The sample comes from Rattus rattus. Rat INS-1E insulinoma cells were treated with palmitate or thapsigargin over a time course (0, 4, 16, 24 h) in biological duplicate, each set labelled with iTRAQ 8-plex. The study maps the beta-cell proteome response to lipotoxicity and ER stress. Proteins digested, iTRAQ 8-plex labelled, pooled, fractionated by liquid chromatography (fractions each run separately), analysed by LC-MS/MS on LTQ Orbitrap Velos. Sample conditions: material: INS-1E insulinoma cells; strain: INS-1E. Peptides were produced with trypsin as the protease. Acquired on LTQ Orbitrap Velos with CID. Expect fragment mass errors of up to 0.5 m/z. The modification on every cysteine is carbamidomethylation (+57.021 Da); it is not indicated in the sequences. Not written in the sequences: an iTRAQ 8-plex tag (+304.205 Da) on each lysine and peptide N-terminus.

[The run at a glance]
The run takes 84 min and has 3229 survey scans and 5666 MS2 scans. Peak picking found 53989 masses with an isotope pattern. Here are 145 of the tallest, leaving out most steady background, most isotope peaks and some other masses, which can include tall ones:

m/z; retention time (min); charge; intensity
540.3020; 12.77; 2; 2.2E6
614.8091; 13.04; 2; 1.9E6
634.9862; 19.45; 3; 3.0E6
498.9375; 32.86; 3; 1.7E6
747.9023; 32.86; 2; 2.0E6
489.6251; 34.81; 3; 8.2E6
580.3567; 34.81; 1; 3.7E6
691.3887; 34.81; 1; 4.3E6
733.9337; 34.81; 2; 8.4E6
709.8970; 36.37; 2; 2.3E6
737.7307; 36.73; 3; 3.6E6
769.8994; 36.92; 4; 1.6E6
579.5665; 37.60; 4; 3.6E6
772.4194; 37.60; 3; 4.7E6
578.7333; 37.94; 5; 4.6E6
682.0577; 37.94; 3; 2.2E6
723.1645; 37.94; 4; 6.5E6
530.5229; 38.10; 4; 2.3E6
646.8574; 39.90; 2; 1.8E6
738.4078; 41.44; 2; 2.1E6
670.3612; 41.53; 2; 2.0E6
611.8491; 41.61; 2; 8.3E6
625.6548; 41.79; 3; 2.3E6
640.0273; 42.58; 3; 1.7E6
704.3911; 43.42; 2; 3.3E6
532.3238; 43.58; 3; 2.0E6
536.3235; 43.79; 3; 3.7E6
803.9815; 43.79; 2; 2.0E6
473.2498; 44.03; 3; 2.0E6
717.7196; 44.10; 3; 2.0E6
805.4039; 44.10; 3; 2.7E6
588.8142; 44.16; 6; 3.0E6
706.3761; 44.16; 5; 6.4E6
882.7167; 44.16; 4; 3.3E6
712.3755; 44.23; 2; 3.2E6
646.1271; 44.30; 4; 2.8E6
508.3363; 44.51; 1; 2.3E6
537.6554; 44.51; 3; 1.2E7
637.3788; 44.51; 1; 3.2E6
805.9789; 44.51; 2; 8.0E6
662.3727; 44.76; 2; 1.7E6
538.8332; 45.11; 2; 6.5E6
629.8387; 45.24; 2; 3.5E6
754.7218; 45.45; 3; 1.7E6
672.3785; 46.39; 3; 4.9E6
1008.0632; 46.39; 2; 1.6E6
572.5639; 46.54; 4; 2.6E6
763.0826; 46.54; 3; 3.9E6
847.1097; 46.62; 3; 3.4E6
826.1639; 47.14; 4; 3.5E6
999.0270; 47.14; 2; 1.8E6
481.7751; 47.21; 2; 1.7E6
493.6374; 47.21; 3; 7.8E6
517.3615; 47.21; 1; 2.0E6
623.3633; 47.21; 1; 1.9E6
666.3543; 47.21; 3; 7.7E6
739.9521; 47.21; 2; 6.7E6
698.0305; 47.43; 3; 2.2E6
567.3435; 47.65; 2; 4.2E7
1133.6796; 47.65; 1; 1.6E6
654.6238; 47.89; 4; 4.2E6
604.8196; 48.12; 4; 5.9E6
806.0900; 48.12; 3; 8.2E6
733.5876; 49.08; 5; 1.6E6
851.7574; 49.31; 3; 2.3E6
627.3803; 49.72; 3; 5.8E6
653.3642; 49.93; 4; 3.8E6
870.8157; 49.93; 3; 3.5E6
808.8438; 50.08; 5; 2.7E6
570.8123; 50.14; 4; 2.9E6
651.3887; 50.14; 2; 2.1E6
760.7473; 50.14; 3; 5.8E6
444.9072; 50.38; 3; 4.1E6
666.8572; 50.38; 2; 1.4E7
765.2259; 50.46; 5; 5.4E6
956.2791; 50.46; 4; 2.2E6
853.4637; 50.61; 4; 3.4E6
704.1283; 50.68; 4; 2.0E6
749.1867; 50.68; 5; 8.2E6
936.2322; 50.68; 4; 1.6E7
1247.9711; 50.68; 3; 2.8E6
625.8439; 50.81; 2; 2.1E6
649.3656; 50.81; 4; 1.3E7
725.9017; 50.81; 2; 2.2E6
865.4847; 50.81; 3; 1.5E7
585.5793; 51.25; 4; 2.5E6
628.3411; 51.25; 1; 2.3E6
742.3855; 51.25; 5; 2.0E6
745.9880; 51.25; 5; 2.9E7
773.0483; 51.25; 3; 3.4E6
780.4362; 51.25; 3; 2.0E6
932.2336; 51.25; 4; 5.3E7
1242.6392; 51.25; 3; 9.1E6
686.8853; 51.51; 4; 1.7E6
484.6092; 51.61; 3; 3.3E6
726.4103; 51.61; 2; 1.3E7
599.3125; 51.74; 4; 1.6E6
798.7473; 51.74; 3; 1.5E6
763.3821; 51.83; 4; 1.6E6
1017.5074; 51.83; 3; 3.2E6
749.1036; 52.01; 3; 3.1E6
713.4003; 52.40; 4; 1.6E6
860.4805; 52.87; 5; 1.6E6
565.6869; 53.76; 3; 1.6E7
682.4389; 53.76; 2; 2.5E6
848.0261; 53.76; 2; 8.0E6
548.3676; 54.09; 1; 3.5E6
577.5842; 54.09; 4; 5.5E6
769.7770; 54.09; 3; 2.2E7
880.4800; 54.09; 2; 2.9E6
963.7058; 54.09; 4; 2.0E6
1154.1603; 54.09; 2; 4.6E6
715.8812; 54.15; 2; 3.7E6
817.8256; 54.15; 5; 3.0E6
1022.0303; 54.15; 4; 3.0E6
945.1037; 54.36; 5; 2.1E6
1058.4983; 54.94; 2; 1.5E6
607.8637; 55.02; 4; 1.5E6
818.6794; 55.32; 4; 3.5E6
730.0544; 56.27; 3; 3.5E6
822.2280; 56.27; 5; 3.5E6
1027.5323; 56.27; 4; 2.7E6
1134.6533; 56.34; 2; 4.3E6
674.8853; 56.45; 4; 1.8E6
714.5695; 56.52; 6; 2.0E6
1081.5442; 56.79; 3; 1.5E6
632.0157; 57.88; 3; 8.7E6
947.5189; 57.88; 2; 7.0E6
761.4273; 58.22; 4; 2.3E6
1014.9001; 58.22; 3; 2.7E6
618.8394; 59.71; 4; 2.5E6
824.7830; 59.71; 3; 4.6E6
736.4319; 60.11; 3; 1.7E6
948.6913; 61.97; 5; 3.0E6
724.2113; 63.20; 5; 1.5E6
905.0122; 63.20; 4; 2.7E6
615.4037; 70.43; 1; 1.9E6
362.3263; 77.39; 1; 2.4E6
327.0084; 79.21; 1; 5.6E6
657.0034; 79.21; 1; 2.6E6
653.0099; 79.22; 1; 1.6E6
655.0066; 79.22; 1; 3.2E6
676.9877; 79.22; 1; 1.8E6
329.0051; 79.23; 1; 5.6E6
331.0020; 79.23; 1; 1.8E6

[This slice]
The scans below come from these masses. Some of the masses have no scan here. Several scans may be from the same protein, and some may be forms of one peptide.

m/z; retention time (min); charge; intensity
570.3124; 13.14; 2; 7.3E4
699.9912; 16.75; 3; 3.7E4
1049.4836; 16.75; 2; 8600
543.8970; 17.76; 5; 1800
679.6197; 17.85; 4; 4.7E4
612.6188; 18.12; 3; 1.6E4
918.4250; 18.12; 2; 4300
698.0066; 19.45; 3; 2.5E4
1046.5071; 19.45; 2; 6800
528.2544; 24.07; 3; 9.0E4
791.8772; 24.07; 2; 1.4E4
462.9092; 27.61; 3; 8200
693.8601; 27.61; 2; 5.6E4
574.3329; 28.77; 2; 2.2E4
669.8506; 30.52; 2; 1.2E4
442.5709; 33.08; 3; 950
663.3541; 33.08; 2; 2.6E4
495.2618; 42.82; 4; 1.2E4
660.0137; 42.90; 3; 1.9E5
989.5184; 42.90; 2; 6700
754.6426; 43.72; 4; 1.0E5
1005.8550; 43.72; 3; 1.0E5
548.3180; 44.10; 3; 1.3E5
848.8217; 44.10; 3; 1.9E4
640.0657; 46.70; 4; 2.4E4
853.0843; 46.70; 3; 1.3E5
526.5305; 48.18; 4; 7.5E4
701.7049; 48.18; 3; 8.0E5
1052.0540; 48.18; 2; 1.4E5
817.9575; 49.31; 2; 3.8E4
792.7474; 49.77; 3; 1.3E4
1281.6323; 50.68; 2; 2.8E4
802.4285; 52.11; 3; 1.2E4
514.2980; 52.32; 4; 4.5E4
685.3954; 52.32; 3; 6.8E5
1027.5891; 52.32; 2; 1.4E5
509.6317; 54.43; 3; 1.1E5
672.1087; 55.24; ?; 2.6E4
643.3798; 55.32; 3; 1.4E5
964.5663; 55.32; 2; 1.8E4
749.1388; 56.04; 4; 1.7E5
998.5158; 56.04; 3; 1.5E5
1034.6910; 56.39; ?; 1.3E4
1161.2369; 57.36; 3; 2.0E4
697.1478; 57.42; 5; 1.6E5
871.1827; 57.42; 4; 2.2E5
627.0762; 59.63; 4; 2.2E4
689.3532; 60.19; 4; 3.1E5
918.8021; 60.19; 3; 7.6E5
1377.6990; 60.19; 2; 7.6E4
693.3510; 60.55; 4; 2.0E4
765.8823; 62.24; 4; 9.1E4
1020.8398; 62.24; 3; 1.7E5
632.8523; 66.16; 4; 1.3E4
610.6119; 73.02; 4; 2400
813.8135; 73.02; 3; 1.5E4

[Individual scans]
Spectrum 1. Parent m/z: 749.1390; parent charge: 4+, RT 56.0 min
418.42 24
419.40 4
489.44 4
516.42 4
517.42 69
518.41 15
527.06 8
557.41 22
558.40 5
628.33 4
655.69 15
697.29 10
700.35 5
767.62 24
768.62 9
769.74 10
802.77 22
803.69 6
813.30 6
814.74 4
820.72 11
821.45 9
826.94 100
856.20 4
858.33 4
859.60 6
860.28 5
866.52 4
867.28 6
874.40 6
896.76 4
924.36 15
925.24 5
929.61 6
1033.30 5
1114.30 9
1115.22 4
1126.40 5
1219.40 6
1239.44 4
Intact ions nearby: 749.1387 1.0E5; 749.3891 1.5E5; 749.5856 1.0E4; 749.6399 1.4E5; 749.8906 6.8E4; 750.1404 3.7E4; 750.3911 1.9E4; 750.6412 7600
Possible peptides:
1. IVPEGEW[+31.9898]DQFM[+15.9949]GSLREPLPATLR (prob. 0.85)
2. other (prob. 0.15)
From: tRNA (cytosine(34)-C(5))-methyltransferase (Nsun2, D4A3S8, Rattus norvegicus)
Identified fragments: 418.42 [b1] | 419.40 [b1 13C] | 489.44 [a2] | 517.42 [b2] | 518.41 [b2 13C] | 527.06 [y9++] | 557.41 [y5] | 558.40 [y5 13C] | 655.69 [y12++] | 767.62 [y7] | 768.62 [y7 13C] | 769.74 [b10++] | 802.77 [y14++] | 866.52 [y15++] | 924.36 [y16++] | 929.61 [b6] | 1033.30 [y17++] | 1114.30 [b16++] | 1126.40 [y19++] | 1219.40 [b18++] | 1239.44 [y21++]

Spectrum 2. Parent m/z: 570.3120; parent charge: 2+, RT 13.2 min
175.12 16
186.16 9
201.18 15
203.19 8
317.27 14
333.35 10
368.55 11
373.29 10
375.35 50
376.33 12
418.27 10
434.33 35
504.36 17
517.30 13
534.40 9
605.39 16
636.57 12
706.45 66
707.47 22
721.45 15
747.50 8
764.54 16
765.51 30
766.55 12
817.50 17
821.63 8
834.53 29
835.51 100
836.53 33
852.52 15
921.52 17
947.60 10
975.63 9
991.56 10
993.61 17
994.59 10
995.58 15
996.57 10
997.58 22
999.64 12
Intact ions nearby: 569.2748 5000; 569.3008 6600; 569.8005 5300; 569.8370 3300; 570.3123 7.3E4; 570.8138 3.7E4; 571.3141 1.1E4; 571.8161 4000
Possible peptides:
1. ETTESIR (prob. 0.99)
From: DNA polymerase delta interacting protein 2 (Poldip2, A0A8I6A984, Rattus norvegicus)
Identified fragments: 175.12 [y1] | 375.35 [y3] | 376.33 [y3 13C] | 434.33 [b1] | 504.36 [y4] | 517.30 [b2-H2O] | 605.39 [y5] | 636.57 [b3] | 706.45 [y6] | 707.47 [y6 13C] | 747.50 [b4-H2O] | 765.51 [b4] | 766.55 [b4 13C] | 834.53 [b5-H2O] | 852.52 [b5] | 947.60 [b6-H2O]

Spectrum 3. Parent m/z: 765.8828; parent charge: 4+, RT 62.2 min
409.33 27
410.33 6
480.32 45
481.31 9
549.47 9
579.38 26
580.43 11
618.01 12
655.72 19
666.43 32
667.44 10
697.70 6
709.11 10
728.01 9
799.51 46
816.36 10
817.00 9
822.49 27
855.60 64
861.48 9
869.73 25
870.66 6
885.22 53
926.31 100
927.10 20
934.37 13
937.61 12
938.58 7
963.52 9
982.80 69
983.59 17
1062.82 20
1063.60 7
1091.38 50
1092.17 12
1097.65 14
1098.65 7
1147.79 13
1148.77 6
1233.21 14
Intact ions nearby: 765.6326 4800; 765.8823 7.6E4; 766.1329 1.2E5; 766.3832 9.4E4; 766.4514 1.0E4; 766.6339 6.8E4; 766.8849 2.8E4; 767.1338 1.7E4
Possible peptides:
1. ADQELLM[+15.9949]YSHDNIICGITSVAFSR (prob. 0.90)
From: Guanine nucleotide-binding protein G(I)/G(S)/G(T) subunit beta-2 (Gnb2, P54313, Rattus norvegicus)
Identified fragments: 409.33 [y3] | 410.33 [y3 13C] | 480.32 [y4] | 481.31 [y4 13C] | 549.47 [y10++] | 579.38 [y5] | 580.43 [y5 13C] | 666.43 [y6] | 667.44 [y6 13C] | 861.48 [b5] | 869.73 [b12++] | 926.31 [b13++] | 937.61 [y9] | 938.58 [y9 13C] | 982.80 [b14++] | 1062.82 [b15++] | 1091.38 [b16++] | 1097.65 [y10] | 1098.65 [y10 13C] | 1147.79 [b17++]

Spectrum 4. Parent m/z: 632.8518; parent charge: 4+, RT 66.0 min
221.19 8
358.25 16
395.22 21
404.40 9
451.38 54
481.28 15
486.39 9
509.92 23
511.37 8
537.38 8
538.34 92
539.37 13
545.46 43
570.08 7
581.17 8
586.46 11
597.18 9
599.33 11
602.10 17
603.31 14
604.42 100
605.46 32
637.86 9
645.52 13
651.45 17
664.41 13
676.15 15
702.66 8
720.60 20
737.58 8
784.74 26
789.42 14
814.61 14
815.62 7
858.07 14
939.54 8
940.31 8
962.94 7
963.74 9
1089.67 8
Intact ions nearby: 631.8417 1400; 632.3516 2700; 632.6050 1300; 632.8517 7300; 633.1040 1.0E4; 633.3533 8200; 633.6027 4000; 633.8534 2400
Possible peptides:
1. VTVPLM[+15.9949]GAISDLCEALSK (prob. 0.90)
From: Ubiquitin carboxyl-terminal hydrolase 4 (Usp4, B2GUZ1, Rattus norvegicus)
Identified fragments: 404.40 [b1] | 451.38 [y1] | 481.28 [b6++] | 509.92 [b7++] | 538.34 [y2] | 539.37 [y2 13C] | 545.46 [b8++] | 586.46 [b3-H2O] | 602.10 [b9++] | 604.42 [b3] | 605.46 [b3 13C] | 645.52 [b10++] | 651.45 [y3] | 720.60 [y10++] | 784.74 [y12++] | 814.61 [b5] | 815.62 [b5 13C] | 858.07 [y13++] | 939.54 [b15++] | 962.94 [y15++] | 1089.67 [b8]

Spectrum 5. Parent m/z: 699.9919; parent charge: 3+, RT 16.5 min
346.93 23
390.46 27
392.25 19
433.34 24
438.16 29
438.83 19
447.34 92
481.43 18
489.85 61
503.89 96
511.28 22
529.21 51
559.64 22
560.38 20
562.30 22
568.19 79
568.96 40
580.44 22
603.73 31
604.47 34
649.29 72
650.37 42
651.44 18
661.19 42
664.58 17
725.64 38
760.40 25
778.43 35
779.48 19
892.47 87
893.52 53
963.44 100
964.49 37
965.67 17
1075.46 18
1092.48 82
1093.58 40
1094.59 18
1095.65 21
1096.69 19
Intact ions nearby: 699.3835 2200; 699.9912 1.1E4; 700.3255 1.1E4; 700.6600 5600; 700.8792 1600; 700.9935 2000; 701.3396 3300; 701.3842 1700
Possible peptides:
1. SHYSNIEANESEEER (prob. 0.99)
From: Calpain small subunit 1 (Capns1, Q64537, Rattus norvegicus)
Identified fragments: 346.93 [b3++] | 390.46 [b4++] | 392.25 [b1] | 433.34 [y3] | 503.89 [b6++] | 511.28 [b2-H2O] | 562.30 [y4] | 568.19 [b7++] | 603.73 [b8++ or y10++] | 649.29 [y5] | 661.19 [b9++] | 725.64 [b10++] | 778.43 [y6] | 892.47 [y7] | 963.44 [y8] | 964.49 [y8 13C] | 1075.46 [y9-NH3] | 1092.48 [y9] | 1093.58 [y9 13C]

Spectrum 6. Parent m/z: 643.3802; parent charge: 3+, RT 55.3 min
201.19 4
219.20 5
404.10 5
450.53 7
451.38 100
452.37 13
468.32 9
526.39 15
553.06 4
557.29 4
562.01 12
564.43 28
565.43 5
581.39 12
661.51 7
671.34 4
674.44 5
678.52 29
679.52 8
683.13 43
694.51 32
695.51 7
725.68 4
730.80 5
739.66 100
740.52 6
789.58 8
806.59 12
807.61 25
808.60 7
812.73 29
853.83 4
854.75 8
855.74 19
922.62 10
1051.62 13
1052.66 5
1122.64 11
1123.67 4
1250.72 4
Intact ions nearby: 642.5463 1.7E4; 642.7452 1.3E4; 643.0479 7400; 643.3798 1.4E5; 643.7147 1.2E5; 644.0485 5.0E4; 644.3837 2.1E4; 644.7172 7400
Possible peptides:
1. YLILDEAQNIK (prob. 0.99)
From: Snf2-related CREBBP activator protein (Srcap, A0A8I5ZYJ1, Rattus norvegicus)
Identified fragments: 451.38 [y1] | 452.37 [y1 13C] | 468.32 [b1] | 526.39 [b6++] | 562.01 [b7++] | 564.43 [y2] | 565.43 [y2 13C] | 581.39 [b2] | 661.51 [y3-NH3] | 678.52 [y3] | 679.52 [y3 13C] | 683.13 [b9++] | 694.51 [b3] | 695.51 [b3 13C] | 739.66 [b10++] | 789.58 [b4-H2O or y4-NH3] | 806.59 [y4] | 807.61 [b4] | 808.60 [b4 13C] | 922.62 [b5] | 1051.62 [b6] | 1052.66 [b6 13C] | 1122.64 [b7] | 1123.67 [b7 13C] | 1250.72 [b8]

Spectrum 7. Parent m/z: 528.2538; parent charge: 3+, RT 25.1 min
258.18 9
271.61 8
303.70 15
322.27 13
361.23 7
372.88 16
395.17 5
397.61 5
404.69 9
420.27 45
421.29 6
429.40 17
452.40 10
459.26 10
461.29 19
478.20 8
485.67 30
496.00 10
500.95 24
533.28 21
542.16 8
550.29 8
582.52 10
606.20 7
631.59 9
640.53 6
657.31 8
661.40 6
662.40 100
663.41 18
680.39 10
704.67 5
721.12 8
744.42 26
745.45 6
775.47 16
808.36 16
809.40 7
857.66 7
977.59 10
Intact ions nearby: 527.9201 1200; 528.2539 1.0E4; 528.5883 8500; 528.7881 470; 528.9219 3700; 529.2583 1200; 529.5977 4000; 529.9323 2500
Possible peptides:
1. DLELSDM[+15.9949]HM[+15.9949]R (prob. 0.99)
From: Polyhomeotic-like 2 (Drosophila) (Phc2, A6ISF6, Rattus norvegicus)
Identified fragments: 303.70 [y4++] | 322.27 [y2] | 361.23 [y5++] | 404.69 [y6++] | 420.27 [b1] | 421.29 [b1 13C] | 452.40 [y7-H2O++] | 459.26 [y3] | 461.29 [y7++] | 533.28 [b2] | 582.52 [y9++] | 606.20 [y4] | 631.59 [b8++] | 662.40 [b3] | 663.41 [b3 13C] | 775.47 [b4] | 808.36 [y6] | 809.40 [y6 13C] | 977.59 [b6]

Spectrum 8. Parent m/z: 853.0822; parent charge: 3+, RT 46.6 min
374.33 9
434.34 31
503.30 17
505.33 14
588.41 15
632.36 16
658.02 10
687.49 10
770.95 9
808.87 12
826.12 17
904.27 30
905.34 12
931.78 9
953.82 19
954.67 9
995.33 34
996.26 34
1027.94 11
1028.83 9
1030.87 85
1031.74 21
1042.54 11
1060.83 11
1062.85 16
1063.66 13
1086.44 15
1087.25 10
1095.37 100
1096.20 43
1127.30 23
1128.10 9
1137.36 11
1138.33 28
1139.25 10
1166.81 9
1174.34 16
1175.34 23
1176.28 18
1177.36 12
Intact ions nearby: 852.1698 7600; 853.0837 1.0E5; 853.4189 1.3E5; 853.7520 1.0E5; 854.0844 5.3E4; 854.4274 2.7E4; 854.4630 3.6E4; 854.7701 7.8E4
Possible peptides:
1. EAM[+15.9949]VAFCNAAIARAEEEQAR (prob. 0.90)
From: Golgin subfamily A member 2 (Golga2, Q62839, Rattus norvegicus)
Identified fragments: 374.33 [y3] | 434.34 [b1] | 503.30 [y4] | 505.33 [b2] | 632.36 [y5] | 658.02 [y12++ or b9++] | 904.27 [y16++] | 953.82 [y17++] | 1027.94 [b16++] | 1042.54 [y9-NH3] | 1062.85 [y19++]

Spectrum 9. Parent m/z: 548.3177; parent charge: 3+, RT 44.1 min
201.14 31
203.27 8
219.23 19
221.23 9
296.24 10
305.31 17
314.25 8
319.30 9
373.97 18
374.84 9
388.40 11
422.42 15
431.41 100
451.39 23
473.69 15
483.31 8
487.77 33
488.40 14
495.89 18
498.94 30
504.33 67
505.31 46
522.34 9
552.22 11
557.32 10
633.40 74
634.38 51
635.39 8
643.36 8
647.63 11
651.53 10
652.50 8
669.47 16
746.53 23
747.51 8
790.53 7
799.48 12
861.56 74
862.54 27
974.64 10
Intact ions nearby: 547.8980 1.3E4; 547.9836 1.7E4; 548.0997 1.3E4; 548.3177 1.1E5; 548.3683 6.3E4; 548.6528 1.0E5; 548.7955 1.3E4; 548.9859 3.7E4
Possible peptides: not identified

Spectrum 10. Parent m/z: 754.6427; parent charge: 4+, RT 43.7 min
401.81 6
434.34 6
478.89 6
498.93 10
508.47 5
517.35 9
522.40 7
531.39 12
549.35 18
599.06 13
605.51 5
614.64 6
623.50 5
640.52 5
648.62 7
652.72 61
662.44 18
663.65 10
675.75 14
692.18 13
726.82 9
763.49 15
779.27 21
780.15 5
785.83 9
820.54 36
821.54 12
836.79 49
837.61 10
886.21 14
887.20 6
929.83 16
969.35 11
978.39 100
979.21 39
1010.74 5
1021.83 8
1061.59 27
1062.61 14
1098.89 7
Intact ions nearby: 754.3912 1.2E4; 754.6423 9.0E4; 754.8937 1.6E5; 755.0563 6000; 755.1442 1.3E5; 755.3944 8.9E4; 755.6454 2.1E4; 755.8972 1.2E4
Possible peptides:
1. EDITGPGSPSVDSSSVVTVPRPSTPSR (prob. 0.99)
From: FHF complex subunit HOOK-interacting protein 1B (Fhip1b, Q66H54, Rattus norvegicus)
Identified fragments: 434.34 [b1] | 498.93 [y9++] | 531.39 [b2-H2O or b8++] | 549.35 [b2] | 599.06 [y11++] | 648.62 [y12++] | 652.72 [y19+++] | 662.44 [b3] | 692.18 [y13++] | 763.49 [b4] | 779.27 [y15++] | 785.83 [y24+++] | 820.54 [b5] | 821.54 [b5 13C] | 836.79 [y16++] | 886.21 [y17++] | 929.83 [y18++] | 978.39 [y19++] | 1010.74 [b18++] | 1021.83 [y20++] | 1061.59 [b8] | 1062.61 [b8 13C] | 1098.89 [y22++]

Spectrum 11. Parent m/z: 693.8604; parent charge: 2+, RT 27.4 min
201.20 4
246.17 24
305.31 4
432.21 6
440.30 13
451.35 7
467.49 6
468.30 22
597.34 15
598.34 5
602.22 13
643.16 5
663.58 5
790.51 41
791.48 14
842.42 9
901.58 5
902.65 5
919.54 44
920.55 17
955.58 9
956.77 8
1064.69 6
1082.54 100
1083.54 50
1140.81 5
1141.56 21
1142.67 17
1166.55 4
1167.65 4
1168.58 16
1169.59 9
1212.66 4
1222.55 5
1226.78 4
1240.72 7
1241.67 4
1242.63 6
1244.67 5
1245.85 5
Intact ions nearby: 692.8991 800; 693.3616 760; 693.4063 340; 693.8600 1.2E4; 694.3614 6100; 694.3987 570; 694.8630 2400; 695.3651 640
Possible peptides:
1. YETSGIGEAR (prob. 0.99)
From: Syntaxin-binding protein 1 (Stxbp1, P61765, Rattus norvegicus)
Identified fragments: 246.17 [y2] | 432.21 [y4] | 440.30 [a1] | 451.35 [y9-H2O++] | 468.30 [b1] | 597.34 [b2] | 598.34 [b2 13C] | 602.22 [y6] | 790.51 [y8] | 791.48 [y8 13C] | 842.42 [b5] | 901.58 [y9-H2O] | 919.54 [y9] | 920.55 [y9 13C] | 955.58 [b6] | 1141.56 [b8] | 1142.67 [b8 13C] | 1212.66 [b9]

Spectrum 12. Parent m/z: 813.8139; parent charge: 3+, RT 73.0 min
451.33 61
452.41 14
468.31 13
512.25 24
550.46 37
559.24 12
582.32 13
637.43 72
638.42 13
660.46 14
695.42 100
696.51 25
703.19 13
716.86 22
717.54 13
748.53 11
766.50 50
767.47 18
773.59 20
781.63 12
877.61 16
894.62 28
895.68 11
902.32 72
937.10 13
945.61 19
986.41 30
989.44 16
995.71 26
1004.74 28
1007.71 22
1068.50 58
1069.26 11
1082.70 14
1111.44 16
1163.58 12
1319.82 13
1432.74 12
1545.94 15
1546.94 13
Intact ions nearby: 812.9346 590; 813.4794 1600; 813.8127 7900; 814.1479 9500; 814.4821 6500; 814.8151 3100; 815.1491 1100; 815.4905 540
Possible peptides:
1. YNIIPVLSDILQESVK (prob. 0.99)
From: V-type proton ATPase subunit H (Atp6v1h, A0A8I5ZWI2, Rattus norvegicus)
Identified fragments: 451.33 [y1] | 452.41 [y1 13C] | 468.31 [b1] | 550.46 [y2] | 582.32 [b2] | 637.43 [y3] | 638.42 [y3 13C] | 660.46 [b9++] | 695.42 [b3] | 696.51 [b3 13C] | 716.86 [b10++] | 748.53 [y4-H2O] | 766.50 [y4] | 767.47 [y4 13C] | 773.59 [b11++] | 877.61 [a5 or y5-NH3] | 894.62 [y5] | 895.68 [y5 13C] | 902.32 [b13++] | 945.61 [b14++] | 986.41 [y15++ or b15-H2O++] | 1004.74 [b6] | 1007.71 [y6] | 1319.82 [b9] | 1432.74 [b10] | 1545.94 [b11] | 1546.94 [b11 13C]

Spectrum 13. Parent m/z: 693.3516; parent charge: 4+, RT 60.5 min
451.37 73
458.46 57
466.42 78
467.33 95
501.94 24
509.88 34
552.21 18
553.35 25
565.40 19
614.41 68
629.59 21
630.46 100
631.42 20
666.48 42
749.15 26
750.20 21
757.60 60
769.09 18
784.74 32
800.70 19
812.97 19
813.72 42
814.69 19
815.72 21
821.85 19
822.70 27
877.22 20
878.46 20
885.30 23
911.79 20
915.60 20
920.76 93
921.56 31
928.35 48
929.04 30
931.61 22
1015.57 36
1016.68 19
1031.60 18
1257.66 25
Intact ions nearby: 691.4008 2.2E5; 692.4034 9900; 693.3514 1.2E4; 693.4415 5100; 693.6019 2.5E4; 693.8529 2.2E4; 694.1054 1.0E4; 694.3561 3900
Possible peptides:
1. TFIFSDLEYM[+15.9949]GQSP[+15.9949]GFYK (prob. 0.65)
2. other (prob. 0.35)
From: Tryptophan--tRNA ligase, cytoplasmic (Wars1, Q6P7B0, Rattus norvegicus), if the peptide is right
Identified fragments: 451.37 [y1] | 466.42 [y5++] | 509.88 [y6++] | 553.35 [b2] | 614.41 [y2] | 629.59 [b8++] | 666.48 [b3] | 757.60 [y10++] | 784.74 [b10++] | 812.97 [b11++ or y11-H2O++] | 821.85 [y11++] | 877.22 [b12++] | 920.76 [b13++] | 931.61 [y5] | 1015.57 [b6] | 1016.68 [b6 13C] | 1257.66 [b8]

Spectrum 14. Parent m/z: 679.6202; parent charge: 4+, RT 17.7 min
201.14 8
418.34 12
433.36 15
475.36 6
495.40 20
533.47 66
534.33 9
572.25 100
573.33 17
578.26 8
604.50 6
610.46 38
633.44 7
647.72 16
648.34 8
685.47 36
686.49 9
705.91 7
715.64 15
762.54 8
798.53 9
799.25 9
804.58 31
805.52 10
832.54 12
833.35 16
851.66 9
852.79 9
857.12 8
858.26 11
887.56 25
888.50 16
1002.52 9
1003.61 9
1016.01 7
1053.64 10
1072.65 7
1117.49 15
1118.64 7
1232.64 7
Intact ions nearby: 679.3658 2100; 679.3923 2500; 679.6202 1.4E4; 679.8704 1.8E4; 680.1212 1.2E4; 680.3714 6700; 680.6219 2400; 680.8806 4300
Possible peptides:
1. QKAKDDDDSDIPTAQR (prob. 0.99)
From: C-Jun-amino-terminal kinase-interacting protein 4 (Spag9, A0A0G2K6E8, Rattus norvegicus)
Identified fragments: 433.36 [b1] | 475.36 [y4] | 572.25 [y5] | 573.33 [y5 13C] | 610.46 [b8+++] | 685.47 [y6] | 686.49 [y6 13C] | 715.64 [b11+++] | 887.56 [y8] | 888.50 [y8 13C] | 1002.52 [y9] | 1016.01 [b10++] | 1072.65 [b11++] | 1117.49 [y10] | 1118.64 [y10 13C] | 1232.64 [y11]

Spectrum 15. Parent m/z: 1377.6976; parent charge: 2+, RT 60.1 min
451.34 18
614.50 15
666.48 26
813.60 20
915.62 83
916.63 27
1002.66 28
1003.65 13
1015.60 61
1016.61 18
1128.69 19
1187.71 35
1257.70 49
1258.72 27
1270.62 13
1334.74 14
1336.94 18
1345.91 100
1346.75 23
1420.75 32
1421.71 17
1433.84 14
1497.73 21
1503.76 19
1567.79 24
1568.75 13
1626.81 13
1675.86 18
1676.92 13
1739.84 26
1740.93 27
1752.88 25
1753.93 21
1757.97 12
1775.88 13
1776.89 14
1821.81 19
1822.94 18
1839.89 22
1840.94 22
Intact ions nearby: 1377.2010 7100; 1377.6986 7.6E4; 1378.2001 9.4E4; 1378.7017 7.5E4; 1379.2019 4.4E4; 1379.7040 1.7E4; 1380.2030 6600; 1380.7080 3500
Possible peptides:
1. TFIFSDLEYM[+15.9949]GQSPGFYK (prob. 0.99)
From: Tryptophan--tRNA ligase, cytoplasmic (Wars1, Q6P7B0, Rattus norvegicus)
Identified fragments: 451.34 [y1] | 614.50 [y2] | 666.48 [b3] | 813.60 [b4] | 915.62 [y5] | 916.63 [y5 13C] | 1002.66 [y6] | 1003.65 [y6 13C] | 1015.60 [b6] | 1016.61 [b6 13C] | 1128.69 [b7] | 1187.71 [y8] | 1257.70 [b8] | 1258.72 [b8 13C] | 1334.74 [y9] | 1420.75 [b9] | 1421.71 [b9 13C] | 1497.73 [y10] | 1567.79 [b10] | 1568.75 [b10 13C] | 1626.81 [y11] | 1739.84 [y12] | 1740.93 [y12 13C] | 1752.88 [b12] | 1753.93 [b12 13C] | 1839.89 [b13] | 1840.94 [b13 13C]

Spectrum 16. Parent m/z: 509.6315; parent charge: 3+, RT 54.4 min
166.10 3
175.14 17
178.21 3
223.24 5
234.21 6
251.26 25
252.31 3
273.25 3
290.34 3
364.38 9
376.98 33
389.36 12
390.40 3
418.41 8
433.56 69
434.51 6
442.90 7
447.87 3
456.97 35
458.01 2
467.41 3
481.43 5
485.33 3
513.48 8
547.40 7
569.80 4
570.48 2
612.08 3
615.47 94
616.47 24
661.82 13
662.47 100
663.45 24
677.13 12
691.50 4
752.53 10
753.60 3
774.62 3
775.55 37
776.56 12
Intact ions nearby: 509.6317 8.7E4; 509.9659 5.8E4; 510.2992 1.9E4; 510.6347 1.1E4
Possible peptides:
1. IEDIHLLVDR (prob. 0.99)
From: Autotaxin (Enpp2, Q64610, Rattus norvegicus)
Identified fragments: 175.14 [y1] | 273.25 [y2-NH3] | 290.34 [y2] | 376.98 [y6++] | 389.36 [y3] | 418.41 [b1] | 433.56 [y7++] | 447.87 [b5-H2O++] | 456.97 [b5++] | 485.33 [y4-NH3] | 513.48 [b6++] | 547.40 [b2] | 615.47 [y5] | 616.47 [y5 13C] | 662.47 [b3] | 663.45 [b3 13C] | 677.13 [b9++] | 752.53 [y6] | 753.60 [y6 13C] | 775.55 [b4] | 776.56 [b4 13C]

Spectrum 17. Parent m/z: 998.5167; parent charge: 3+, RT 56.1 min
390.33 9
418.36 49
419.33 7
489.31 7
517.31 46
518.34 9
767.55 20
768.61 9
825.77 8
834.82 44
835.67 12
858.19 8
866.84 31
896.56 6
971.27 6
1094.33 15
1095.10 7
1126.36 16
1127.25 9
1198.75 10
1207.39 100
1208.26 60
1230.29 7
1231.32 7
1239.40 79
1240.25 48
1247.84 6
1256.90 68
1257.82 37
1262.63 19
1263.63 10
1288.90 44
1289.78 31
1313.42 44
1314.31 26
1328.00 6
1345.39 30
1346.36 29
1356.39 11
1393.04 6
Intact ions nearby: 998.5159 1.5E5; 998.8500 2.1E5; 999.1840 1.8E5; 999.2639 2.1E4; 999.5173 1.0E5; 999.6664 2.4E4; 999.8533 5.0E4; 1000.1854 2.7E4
Possible peptides:
1. IVPEGEW[+31.9898]DQFM[+15.9949]GSLREPLPATLR (prob. 0.35)
2. other (prob. 0.65)
From: tRNA (cytosine(34)-C(5))-methyltransferase (Nsun2, D4A3S8, Rattus norvegicus), if the peptide is right
Identified fragments: 390.33 [a1] | 418.36 [b1] | 419.33 [b1 13C] | 489.31 [a2] | 517.31 [b2] | 518.34 [b2 13C] | 767.55 [y7] | 768.61 [y7 13C] | 866.84 [y15++] | 896.56 [y8] | 1126.36 [y19++] | 1230.29 [y21-H2O++] | 1239.40 [y21++] | 1262.63 [b8] | 1263.63 [b8 13C] | 1288.90 [y22++]

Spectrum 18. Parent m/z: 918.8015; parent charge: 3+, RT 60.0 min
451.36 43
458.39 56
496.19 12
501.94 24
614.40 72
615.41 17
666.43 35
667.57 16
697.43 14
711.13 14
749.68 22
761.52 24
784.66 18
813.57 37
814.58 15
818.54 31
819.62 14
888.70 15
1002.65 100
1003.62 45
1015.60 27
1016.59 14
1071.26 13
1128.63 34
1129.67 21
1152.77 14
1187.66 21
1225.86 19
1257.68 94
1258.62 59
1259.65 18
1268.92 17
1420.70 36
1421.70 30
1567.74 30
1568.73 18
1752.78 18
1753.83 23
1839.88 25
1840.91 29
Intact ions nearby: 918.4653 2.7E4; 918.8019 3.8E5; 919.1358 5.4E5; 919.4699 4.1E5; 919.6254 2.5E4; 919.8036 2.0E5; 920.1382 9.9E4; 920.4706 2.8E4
Same neutral mass as scan 15, at another charge and at about the same time. The peaks in common include scan 15's b9, b10, b12, b13, y1, y2, y6 and y8.
Possible peptides:
1. TFIFSDLEYM[+15.9949]GQSPGFYK (prob. 0.99)
From: Tryptophan--tRNA ligase, cytoplasmic (Wars1, Q6P7B0, Rattus norvegicus)
Identified fragments: 451.36 [y1] | 458.39 [y5++] | 501.94 [y6++] | 614.40 [y2] | 615.41 [y2 13C] | 666.43 [b3] | 667.57 [b3 13C] | 711.13 [b9++] | 749.68 [y10++] | 761.52 [y3] | 784.66 [b10++] | 813.57 [b4] | 814.58 [b4 13C] | 818.54 [y4] | 819.62 [y4 13C] | 1002.65 [y6] | 1003.62 [y6 13C] | 1015.60 [b6] | 1016.59 [b6 13C] | 1071.26 [b16++] | 1128.63 [b7] | 1129.67 [b7 13C] | 1152.77 [b17++] | 1187.66 [y8] | 1257.68 [b8] | 1258.62 [b8 13C] | 1420.70 [b9] | 1421.70 [b9 13C] | 1567.74 [b10] | 1568.73 [b10 13C] | 1752.78 [b12] | 1753.83 [b12 13C] | 1839.88 [b13] | 1840.91 [b13 13C]

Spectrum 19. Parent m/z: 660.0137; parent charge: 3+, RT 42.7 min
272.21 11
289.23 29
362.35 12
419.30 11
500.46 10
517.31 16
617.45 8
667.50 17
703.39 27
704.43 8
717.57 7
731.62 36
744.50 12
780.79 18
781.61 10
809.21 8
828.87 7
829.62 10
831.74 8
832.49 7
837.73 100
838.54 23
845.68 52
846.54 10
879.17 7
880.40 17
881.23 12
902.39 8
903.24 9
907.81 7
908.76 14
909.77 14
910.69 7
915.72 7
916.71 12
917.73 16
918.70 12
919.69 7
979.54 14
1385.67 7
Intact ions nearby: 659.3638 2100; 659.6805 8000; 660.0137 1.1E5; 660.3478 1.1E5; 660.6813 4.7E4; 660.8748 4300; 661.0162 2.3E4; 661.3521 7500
Possible peptides:
1. GGPEVVRFEGEVENR (prob. 0.99)
From: A-kinase anchoring protein 17A (Akap17a, F1MAF2, Rattus norvegicus)
Identified fragments: 272.21 [y2-NH3] | 289.23 [y2] | 362.35 [b1] | 419.30 [b2] | 500.46 [b7++] | 517.31 [y4] | 617.45 [a4] | 703.39 [y6] | 704.43 [y6 13C] | 731.62 [b11++] | 744.50 [b5] | 780.79 [y13++ or b12++] | 809.21 [y14++] | 845.68 [b13++] | 902.39 [b14++] | 979.54 [y8]

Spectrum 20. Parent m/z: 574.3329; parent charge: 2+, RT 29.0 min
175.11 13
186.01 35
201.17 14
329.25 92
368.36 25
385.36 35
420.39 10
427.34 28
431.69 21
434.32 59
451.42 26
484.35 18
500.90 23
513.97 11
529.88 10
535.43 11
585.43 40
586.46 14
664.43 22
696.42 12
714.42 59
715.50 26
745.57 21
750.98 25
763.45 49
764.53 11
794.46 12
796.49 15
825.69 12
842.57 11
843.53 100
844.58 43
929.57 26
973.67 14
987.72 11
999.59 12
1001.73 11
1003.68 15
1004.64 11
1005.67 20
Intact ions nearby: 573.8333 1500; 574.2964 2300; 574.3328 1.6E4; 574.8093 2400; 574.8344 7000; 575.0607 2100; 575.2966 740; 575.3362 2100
Possible peptides:
1. EETVPLR (prob. 0.99)
From: Proteasome subunit beta (Psmb1, A0A8I5Y6U8, Rattus norvegicus)
Identified fragments: 175.11 [y1] | 368.36 [y3-NH3] | 385.36 [y3] | 434.32 [b1] | 484.35 [y4] | 535.43 [a2] | 585.43 [y5] | 586.46 [y5 13C] | 664.43 [b3] | 696.42 [y6-H2O] | 714.42 [y6] | 715.50 [y6 13C] | 763.45 [b4] | 764.53 [b4 13C] | 842.57 [b5-H2O] | 973.67 [b6]

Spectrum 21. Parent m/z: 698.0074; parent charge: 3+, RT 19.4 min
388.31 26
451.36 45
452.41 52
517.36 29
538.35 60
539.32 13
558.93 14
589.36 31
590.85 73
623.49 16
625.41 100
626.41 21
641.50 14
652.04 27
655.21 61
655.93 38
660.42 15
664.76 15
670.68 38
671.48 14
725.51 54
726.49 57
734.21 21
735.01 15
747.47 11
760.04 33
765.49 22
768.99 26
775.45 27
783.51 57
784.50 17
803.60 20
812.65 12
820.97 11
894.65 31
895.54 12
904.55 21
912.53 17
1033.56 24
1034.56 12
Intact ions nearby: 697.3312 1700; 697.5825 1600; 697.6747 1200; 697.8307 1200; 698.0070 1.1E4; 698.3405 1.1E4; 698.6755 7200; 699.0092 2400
Possible peptides:
1. FHADEEM[+15.9949]EGTSSK (prob. 0.99)
From: Phosphatidylinositol 3,4,5-trisphosphate-dependent Rac exchanger 1 protein (Prex1, A0A8I6GLR6, Rattus norvegicus)
Identified fragments: 388.31 [b4++] | 451.36 [y1] | 452.41 [b1] | 517.36 [b6++] | 538.35 [y2] | 539.32 [y2 13C] | 589.36 [b2] | 590.85 [b7++] | 625.41 [y3] | 626.41 [y3 13C] | 655.21 [b8++] | 660.42 [b3] | 725.51 [b10-H2O++] | 726.49 [y4] | 747.47 [a4] | 765.49 [y5-H2O] | 768.99 [b11-H2O++] | 775.45 [b4] | 783.51 [y5] | 784.50 [y5 13C] | 812.65 [b12-H2O++ or y12-NH3++] | 820.97 [y12++] | 904.55 [b5] | 912.53 [y6] | 1033.56 [b6] | 1034.56 [b6 13C]

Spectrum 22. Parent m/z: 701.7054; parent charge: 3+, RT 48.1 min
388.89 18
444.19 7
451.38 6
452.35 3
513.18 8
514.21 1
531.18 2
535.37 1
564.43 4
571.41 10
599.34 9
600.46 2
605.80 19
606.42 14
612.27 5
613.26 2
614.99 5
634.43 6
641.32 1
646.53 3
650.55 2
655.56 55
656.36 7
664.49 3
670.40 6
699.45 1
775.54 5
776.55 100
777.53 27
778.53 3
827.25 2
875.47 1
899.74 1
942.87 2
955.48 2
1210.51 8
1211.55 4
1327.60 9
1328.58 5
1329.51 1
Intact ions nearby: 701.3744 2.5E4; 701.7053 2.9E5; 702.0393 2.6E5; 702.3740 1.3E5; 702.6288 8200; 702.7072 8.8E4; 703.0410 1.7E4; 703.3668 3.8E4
Possible peptides:
1. M[+15.9949]FVPCGESVPDLK (prob. 0.99)
From: Proteasome assembly chaperone 2 (Tnfsf5ip1_predicted, A6IXV8, Rattus norvegicus)
Identified fragments: 388.89 [y4++] | 451.38 [y1] | 564.43 [y2] | 571.41 [a2 or b7++] | 599.34 [b2] | 600.46 [b2 13C] | 605.80 [b8-H2O++] | 614.99 [b8++] | 664.49 [b9++] | 670.40 [a3] | 776.55 [y4] | 777.53 [y4 13C] | 955.48 [b5] | 1210.51 [b8-H2O] | 1211.55 [b8-H2O 13C] | 1327.60 [b9] | 1328.58 [b9 13C]

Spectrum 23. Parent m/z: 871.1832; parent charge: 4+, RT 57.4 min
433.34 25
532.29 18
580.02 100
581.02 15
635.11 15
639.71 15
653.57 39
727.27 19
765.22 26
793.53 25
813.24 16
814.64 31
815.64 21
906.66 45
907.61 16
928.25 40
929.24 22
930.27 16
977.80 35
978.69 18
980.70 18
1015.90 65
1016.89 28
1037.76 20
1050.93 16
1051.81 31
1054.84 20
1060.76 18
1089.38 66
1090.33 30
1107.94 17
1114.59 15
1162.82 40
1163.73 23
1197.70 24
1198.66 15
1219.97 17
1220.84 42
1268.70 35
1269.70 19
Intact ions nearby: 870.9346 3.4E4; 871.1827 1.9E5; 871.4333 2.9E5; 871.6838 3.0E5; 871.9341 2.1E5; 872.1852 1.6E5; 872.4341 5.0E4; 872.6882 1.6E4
Possible peptides:
1. QVTCLHDFFGDDDVFIACGPEKFR (prob. 0.99)
From: Neuronal migration protein doublecortin (Dcx, Q9ESI7, Rattus norvegicus)
Identified fragments: 433.34 [b1] | 532.29 [b2] | 580.02 [b7++] | 635.11 [y8++] | 653.57 [b8++] | 727.27 [b9++] | 765.22 [y10++] | 793.53 [b4] | 813.24 [b11++] | 814.64 [y11++] | 906.66 [b5] | 907.61 [b5 13C] | 928.25 [b13++] | 977.80 [b14++] | 980.70 [y5] | 1015.90 [y15++] | 1037.76 [y6] | 1050.93 [b15++] | 1089.38 [y16++] | 1107.94 [b16++] | 1162.82 [y17++] | 1197.70 [y7] | 1198.66 [y7 13C] | 1219.97 [y18++] | 1268.70 [y8] | 1269.70 [y8 13C]

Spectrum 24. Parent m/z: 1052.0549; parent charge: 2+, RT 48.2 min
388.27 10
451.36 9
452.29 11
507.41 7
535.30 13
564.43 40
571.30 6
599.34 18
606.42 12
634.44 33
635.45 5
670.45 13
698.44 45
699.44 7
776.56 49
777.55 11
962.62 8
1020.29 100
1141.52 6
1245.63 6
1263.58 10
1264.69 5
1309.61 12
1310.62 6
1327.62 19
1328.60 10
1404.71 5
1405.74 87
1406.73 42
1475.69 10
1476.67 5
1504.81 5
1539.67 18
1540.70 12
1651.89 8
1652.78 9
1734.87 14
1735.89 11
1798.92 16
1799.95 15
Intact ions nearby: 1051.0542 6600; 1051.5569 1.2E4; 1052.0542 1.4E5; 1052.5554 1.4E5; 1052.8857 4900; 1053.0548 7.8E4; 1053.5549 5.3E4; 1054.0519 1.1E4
The same neutral mass as scan 22, at another charge and at about the same time. The peaks in common include scan 22's b2, b9, y1, y2 and y4.
Possible peptides:
1. M[+15.9949]FVPCGESVPDLK (prob. 0.99)
From: Proteasome assembly chaperone 2 (Tnfsf5ip1_predicted, A6IXV8, Rattus norvegicus)
Identified fragments: 451.36 [y1] | 452.29 [b1] | 564.43 [y2] | 571.30 [a2] | 599.34 [b2] | 670.45 [a3] | 698.44 [b3] | 699.44 [b3 13C] | 776.56 [y4] | 777.55 [y4 13C] | 962.62 [y6] | 1141.52 [b7] | 1309.61 [b9-H2O] | 1310.62 [b9-H2O 13C] | 1327.62 [b9] | 1328.60 [b9 13C] | 1405.74 [y10] | 1406.73 [y10 13C] | 1504.81 [y11] | 1539.67 [b11] | 1540.70 [b11 13C] | 1651.89 [y12] | 1652.78 [b12]

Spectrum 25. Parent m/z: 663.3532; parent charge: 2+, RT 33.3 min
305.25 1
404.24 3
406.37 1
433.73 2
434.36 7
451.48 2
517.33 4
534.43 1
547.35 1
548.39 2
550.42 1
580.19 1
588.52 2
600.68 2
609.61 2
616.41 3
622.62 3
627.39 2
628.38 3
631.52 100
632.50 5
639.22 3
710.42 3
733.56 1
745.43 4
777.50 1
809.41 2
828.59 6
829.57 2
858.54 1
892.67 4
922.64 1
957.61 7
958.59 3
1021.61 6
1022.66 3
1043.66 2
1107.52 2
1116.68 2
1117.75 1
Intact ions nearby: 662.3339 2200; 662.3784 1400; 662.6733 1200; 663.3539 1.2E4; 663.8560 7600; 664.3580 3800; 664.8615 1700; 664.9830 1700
Possible peptides:
1. EM[+15.9949]EVLGATR (prob. 0.90)
From: Coiled-coil domain-containing protein 174 (Ccdc174, Q5PQS7, Rattus norvegicus)
Identified fragments: 404.24 [y4] | 434.36 [b1] | 517.33 [y5] | 616.41 [y6] | 710.42 [b3] | 745.43 [y7] | 809.41 [b4]

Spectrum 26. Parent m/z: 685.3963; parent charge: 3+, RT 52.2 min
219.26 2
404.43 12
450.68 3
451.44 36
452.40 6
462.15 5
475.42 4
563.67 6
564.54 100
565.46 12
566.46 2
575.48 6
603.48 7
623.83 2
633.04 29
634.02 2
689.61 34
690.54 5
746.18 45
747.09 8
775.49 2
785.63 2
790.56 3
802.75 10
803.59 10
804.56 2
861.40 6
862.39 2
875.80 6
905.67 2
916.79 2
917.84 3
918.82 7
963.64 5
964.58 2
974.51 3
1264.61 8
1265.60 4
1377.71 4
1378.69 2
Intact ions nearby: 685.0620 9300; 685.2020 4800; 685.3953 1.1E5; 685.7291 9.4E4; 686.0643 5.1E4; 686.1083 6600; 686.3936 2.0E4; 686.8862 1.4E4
Possible peptides:
1. VAQSLCGEDLIIK (prob. 0.99)
From: TAR DNA-binding protein 43 (Tardbp, A0A8I6GLU8, Rattus norvegicus)
Identified fragments: 404.43 [b1] | 451.44 [y1] | 452.40 [y1 13C] | 475.42 [b2] | 564.54 [y2] | 565.46 [y2 13C] | 603.48 [b3] | 623.83 [b9-H2O++] | 633.04 [b9++] | 689.61 [b10++] | 690.54 [b4] | 746.18 [b11++] | 785.63 [b5-H2O] | 802.75 [b12++] | 905.67 [y5] | 963.64 [b6] | 964.58 [b6 13C] | 1264.61 [b9] | 1265.60 [b9 13C] | 1377.71 [b10] | 1378.69 [b10 13C]

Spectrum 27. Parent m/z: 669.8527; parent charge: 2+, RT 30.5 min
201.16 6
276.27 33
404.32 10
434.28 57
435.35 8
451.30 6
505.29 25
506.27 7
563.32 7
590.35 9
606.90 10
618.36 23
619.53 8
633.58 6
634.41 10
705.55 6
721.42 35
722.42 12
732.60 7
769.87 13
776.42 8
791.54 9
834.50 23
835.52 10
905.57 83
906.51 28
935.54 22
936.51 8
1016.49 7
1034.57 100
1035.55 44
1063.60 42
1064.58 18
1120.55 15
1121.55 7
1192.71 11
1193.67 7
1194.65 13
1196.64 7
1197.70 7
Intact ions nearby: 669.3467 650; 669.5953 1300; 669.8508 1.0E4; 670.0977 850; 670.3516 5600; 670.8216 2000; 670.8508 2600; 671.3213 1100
Possible peptides:
1. EALSAECVR (prob. 0.99)
From: Tyrosine--tRNA ligase, mitochondrial (Yars2, Q5I0L3, Rattus norvegicus)
Identified fragments: 434.28 [y3 or b1] | 505.29 [b2] | 506.27 [b2 13C] | 563.32 [y4] | 590.35 [a3] | 618.36 [b3] | 619.53 [b3 13C] | 634.41 [y5] | 705.55 [b4] | 721.42 [y6] | 722.42 [y6 13C] | 776.42 [b5] | 834.50 [y7] | 835.52 [y7 13C] | 905.57 [y8] | 906.51 [y8 13C]

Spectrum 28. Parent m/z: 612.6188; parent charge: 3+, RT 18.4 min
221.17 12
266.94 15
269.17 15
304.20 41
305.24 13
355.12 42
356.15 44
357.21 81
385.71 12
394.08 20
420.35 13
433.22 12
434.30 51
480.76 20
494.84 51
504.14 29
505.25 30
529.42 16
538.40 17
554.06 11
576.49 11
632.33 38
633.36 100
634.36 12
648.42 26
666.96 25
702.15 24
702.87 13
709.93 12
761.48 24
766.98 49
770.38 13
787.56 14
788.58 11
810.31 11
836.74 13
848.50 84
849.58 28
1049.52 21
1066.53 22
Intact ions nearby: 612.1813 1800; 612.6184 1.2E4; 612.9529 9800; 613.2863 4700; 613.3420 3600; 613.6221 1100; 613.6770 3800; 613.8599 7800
Possible peptides:
1. EAQHW[+31.9898]SEQAEER (prob. 0.90)
From: Golgin subfamily A member 2 (Golga2, Q62839, Rattus norvegicus)
Identified fragments: 304.20 [y2] | 385.71 [b4++] | 433.22 [y3] | 434.30 [b1] | 494.84 [b5++] | 504.14 [y4] | 505.25 [b2] | 529.42 [b6-H2O++] | 538.40 [b6++] | 632.33 [y5] | 633.36 [b3] | 634.36 [b3 13C] | 666.96 [b8++] | 702.15 [y11++ or b9++] | 761.48 [y6] | 766.98 [b10++] | 770.38 [b4] | 848.50 [y7] | 849.58 [y7 13C] | 1066.53 [y8]

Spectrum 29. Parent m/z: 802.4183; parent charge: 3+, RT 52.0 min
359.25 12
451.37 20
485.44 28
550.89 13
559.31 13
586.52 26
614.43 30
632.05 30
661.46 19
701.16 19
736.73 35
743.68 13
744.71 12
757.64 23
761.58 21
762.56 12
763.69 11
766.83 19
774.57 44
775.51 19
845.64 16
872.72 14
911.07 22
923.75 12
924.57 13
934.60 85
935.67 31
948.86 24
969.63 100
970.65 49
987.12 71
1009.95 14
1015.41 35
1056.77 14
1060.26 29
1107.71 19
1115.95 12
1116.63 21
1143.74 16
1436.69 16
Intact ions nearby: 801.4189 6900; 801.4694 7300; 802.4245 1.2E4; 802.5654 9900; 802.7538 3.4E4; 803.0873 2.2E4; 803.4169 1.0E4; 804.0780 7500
Possible peptides:
1. QEVICPCASSPEALTVAIR (prob. 0.99)
From: Disco-interacting protein 2 homolog C (Dip2c, D3ZZB0, Rattus norvegicus)
Identified fragments: 359.25 [y3] | 485.44 [y9++] | 559.31 [y5] | 632.05 [b8++] | 661.46 [b3] | 736.73 [y14++] | 743.68 [y7] | 774.57 [b4] | 775.51 [b4 13C] | 872.72 [y8] | 934.60 [b5] | 935.67 [b5 13C] | 969.63 [y9] | 970.65 [y9 13C] | 987.12 [y18++] | 1015.41 [b16-H2O++] | 1056.77 [y10] | 1115.95 [b18++] | 1143.74 [y11] | 1436.69 [b10]

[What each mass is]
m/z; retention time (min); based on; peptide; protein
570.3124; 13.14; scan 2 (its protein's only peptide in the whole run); ETTESIR; Poldip2 (rests on one peptide)
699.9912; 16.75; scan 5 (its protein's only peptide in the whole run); SHYSNIEANESEEER; Capns1 (rests on one peptide)
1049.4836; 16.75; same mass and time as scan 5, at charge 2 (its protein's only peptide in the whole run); SHYSNIEANESEEER; Capns1 (rests on one peptide)
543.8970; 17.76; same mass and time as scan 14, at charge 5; QKAKDDDDSDIPTAQR; Spag9
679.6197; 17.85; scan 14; QKAKDDDDSDIPTAQR; Spag9
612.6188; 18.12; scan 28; EAQHW[+31.9898]SEQAEER; Golga2
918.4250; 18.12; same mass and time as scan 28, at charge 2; EAQHW[+31.9898]SEQAEER; Golga2
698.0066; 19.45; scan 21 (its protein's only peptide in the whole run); FHADEEM[+15.9949]EGTSSK; Prex1 (rests on one peptide)
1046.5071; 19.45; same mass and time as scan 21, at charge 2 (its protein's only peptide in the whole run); FHADEEM[+15.9949]EGTSSK; Prex1 (rests on one peptide)
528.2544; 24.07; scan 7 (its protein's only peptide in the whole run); DLELSDM[+15.9949]HM[+15.9949]R; Phc2 (rests on one peptide)
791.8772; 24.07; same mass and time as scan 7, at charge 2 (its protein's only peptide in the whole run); DLELSDM[+15.9949]HM[+15.9949]R; Phc2 (rests on one peptide)
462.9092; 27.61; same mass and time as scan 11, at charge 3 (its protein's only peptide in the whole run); YETSGIGEAR; Stxbp1 (rests on one peptide)
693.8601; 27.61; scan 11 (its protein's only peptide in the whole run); YETSGIGEAR; Stxbp1 (rests on one peptide)
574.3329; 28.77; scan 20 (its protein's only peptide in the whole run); EETVPLR; Psmb1 (rests on one peptide)
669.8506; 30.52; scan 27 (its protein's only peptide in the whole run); EALSAECVR; Yars2 (rests on one peptide)
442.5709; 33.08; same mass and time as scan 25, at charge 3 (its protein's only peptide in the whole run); EM[+15.9949]EVLGATR; Ccdc174 (rests on one peptide)
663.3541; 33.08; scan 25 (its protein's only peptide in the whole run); EM[+15.9949]EVLGATR; Ccdc174 (rests on one peptide)
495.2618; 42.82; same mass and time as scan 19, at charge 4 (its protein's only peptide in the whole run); GGPEVVRFEGEVENR; Akap17a (rests on one peptide)
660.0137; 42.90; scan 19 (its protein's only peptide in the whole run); GGPEVVRFEGEVENR; Akap17a (rests on one peptide)
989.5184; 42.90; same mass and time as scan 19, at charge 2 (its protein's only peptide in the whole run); GGPEVVRFEGEVENR; Akap17a (rests on one peptide)
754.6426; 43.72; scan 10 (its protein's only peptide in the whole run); EDITGPGSPSVDSSSVVTVPRPSTPSR; Fhip1b (rests on one peptide)
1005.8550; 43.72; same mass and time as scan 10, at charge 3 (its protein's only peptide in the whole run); EDITGPGSPSVDSSSVVTVPRPSTPSR; Fhip1b (rests on one peptide)
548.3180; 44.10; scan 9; unknown; -
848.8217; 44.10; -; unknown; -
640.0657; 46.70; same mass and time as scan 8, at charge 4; EAM[+15.9949]VAFCNAAIARAEEEQAR; Golga2
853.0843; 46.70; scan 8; EAM[+15.9949]VAFCNAAIARAEEEQAR; Golga2
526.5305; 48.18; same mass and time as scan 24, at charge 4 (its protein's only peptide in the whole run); M[+15.9949]FVPCGESVPDLK; Proteasome assembly chaperone 2 (A6IXV8) (rests on one peptide)
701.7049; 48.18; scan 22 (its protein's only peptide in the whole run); M[+15.9949]FVPCGESVPDLK; Proteasome assembly chaperone 2 (A6IXV8) (rests on one peptide)
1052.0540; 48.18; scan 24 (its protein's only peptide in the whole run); M[+15.9949]FVPCGESVPDLK; Proteasome assembly chaperone 2 (A6IXV8) (rests on one peptide)
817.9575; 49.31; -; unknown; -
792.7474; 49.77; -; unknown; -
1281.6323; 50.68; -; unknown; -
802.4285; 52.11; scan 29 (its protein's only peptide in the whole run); QEVICPCASSPEALTVAIR; Dip2c (rests on one peptide)
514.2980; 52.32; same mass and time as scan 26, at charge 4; VAQSLCGEDLIIK; Tardbp
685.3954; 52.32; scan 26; VAQSLCGEDLIIK; Tardbp
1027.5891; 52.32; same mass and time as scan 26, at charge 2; VAQSLCGEDLIIK; Tardbp
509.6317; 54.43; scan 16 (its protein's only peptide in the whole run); IEDIHLLVDR; Enpp2 (rests on one peptide)
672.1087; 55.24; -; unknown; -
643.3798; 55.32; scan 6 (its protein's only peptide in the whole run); YLILDEAQNIK; Srcap (rests on one peptide)
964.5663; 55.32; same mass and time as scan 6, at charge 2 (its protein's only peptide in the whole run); YLILDEAQNIK; Srcap (rests on one peptide)
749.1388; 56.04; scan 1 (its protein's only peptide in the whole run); IVPEGEW[+31.9898]DQFM[+15.9949]GSLREPLPATLR; Nsun2 (rests on one peptide)
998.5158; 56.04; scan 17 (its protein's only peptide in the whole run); IVPEGEW[+31.9898]DQFM[+15.9949]GSLREPLPATLR (only a guess); Nsun2, if the peptide is right (rests on one peptide)
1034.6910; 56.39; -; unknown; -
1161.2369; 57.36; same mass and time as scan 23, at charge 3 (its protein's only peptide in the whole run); QVTCLHDFFGDDDVFIACGPEKFR; Dcx (rests on one peptide)
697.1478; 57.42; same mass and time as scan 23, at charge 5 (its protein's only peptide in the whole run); QVTCLHDFFGDDDVFIACGPEKFR; Dcx (rests on one peptide)
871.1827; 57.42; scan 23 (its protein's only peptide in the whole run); QVTCLHDFFGDDDVFIACGPEKFR; Dcx (rests on one peptide)
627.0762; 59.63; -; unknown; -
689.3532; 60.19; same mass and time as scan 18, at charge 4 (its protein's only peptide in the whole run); TFIFSDLEYM[+15.9949]GQSPGFYK; Wars1 (rests on one peptide)
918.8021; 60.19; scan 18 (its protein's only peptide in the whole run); TFIFSDLEYM[+15.9949]GQSPGFYK; Wars1 (rests on one peptide)
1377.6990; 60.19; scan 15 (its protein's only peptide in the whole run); TFIFSDLEYM[+15.9949]GQSPGFYK; Wars1 (rests on one peptide)
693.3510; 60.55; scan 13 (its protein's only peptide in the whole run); TFIFSDLEYM[+15.9949]GQSP[+15.9949]GFYK (uncertain); Wars1, if the peptide is right (rests on one peptide)
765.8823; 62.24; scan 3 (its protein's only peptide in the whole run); ADQELLM[+15.9949]YSHDNIICGITSVAFSR; Gnb2 (rests on one peptide)
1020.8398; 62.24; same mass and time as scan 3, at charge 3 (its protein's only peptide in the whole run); ADQELLM[+15.9949]YSHDNIICGITSVAFSR; Gnb2 (rests on one peptide)
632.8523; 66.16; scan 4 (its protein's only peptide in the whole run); VTVPLM[+15.9949]GAISDLCEALSK; Usp4 (rests on one peptide)
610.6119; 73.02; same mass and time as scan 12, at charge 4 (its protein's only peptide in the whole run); YNIIPVLSDILQESVK; Atp6v1h (rests on one peptide)
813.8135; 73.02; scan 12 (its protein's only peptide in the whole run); YNIIPVLSDILQESVK; Atp6v1h (rests on one peptide)

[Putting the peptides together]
- Scans 8 and 28: 2 peptides of Golgin subfamily A member 2 (Golga2, Q62839, Rattus norvegicus). These scans cover residues 510-521 and 730-749 of its 998 residues.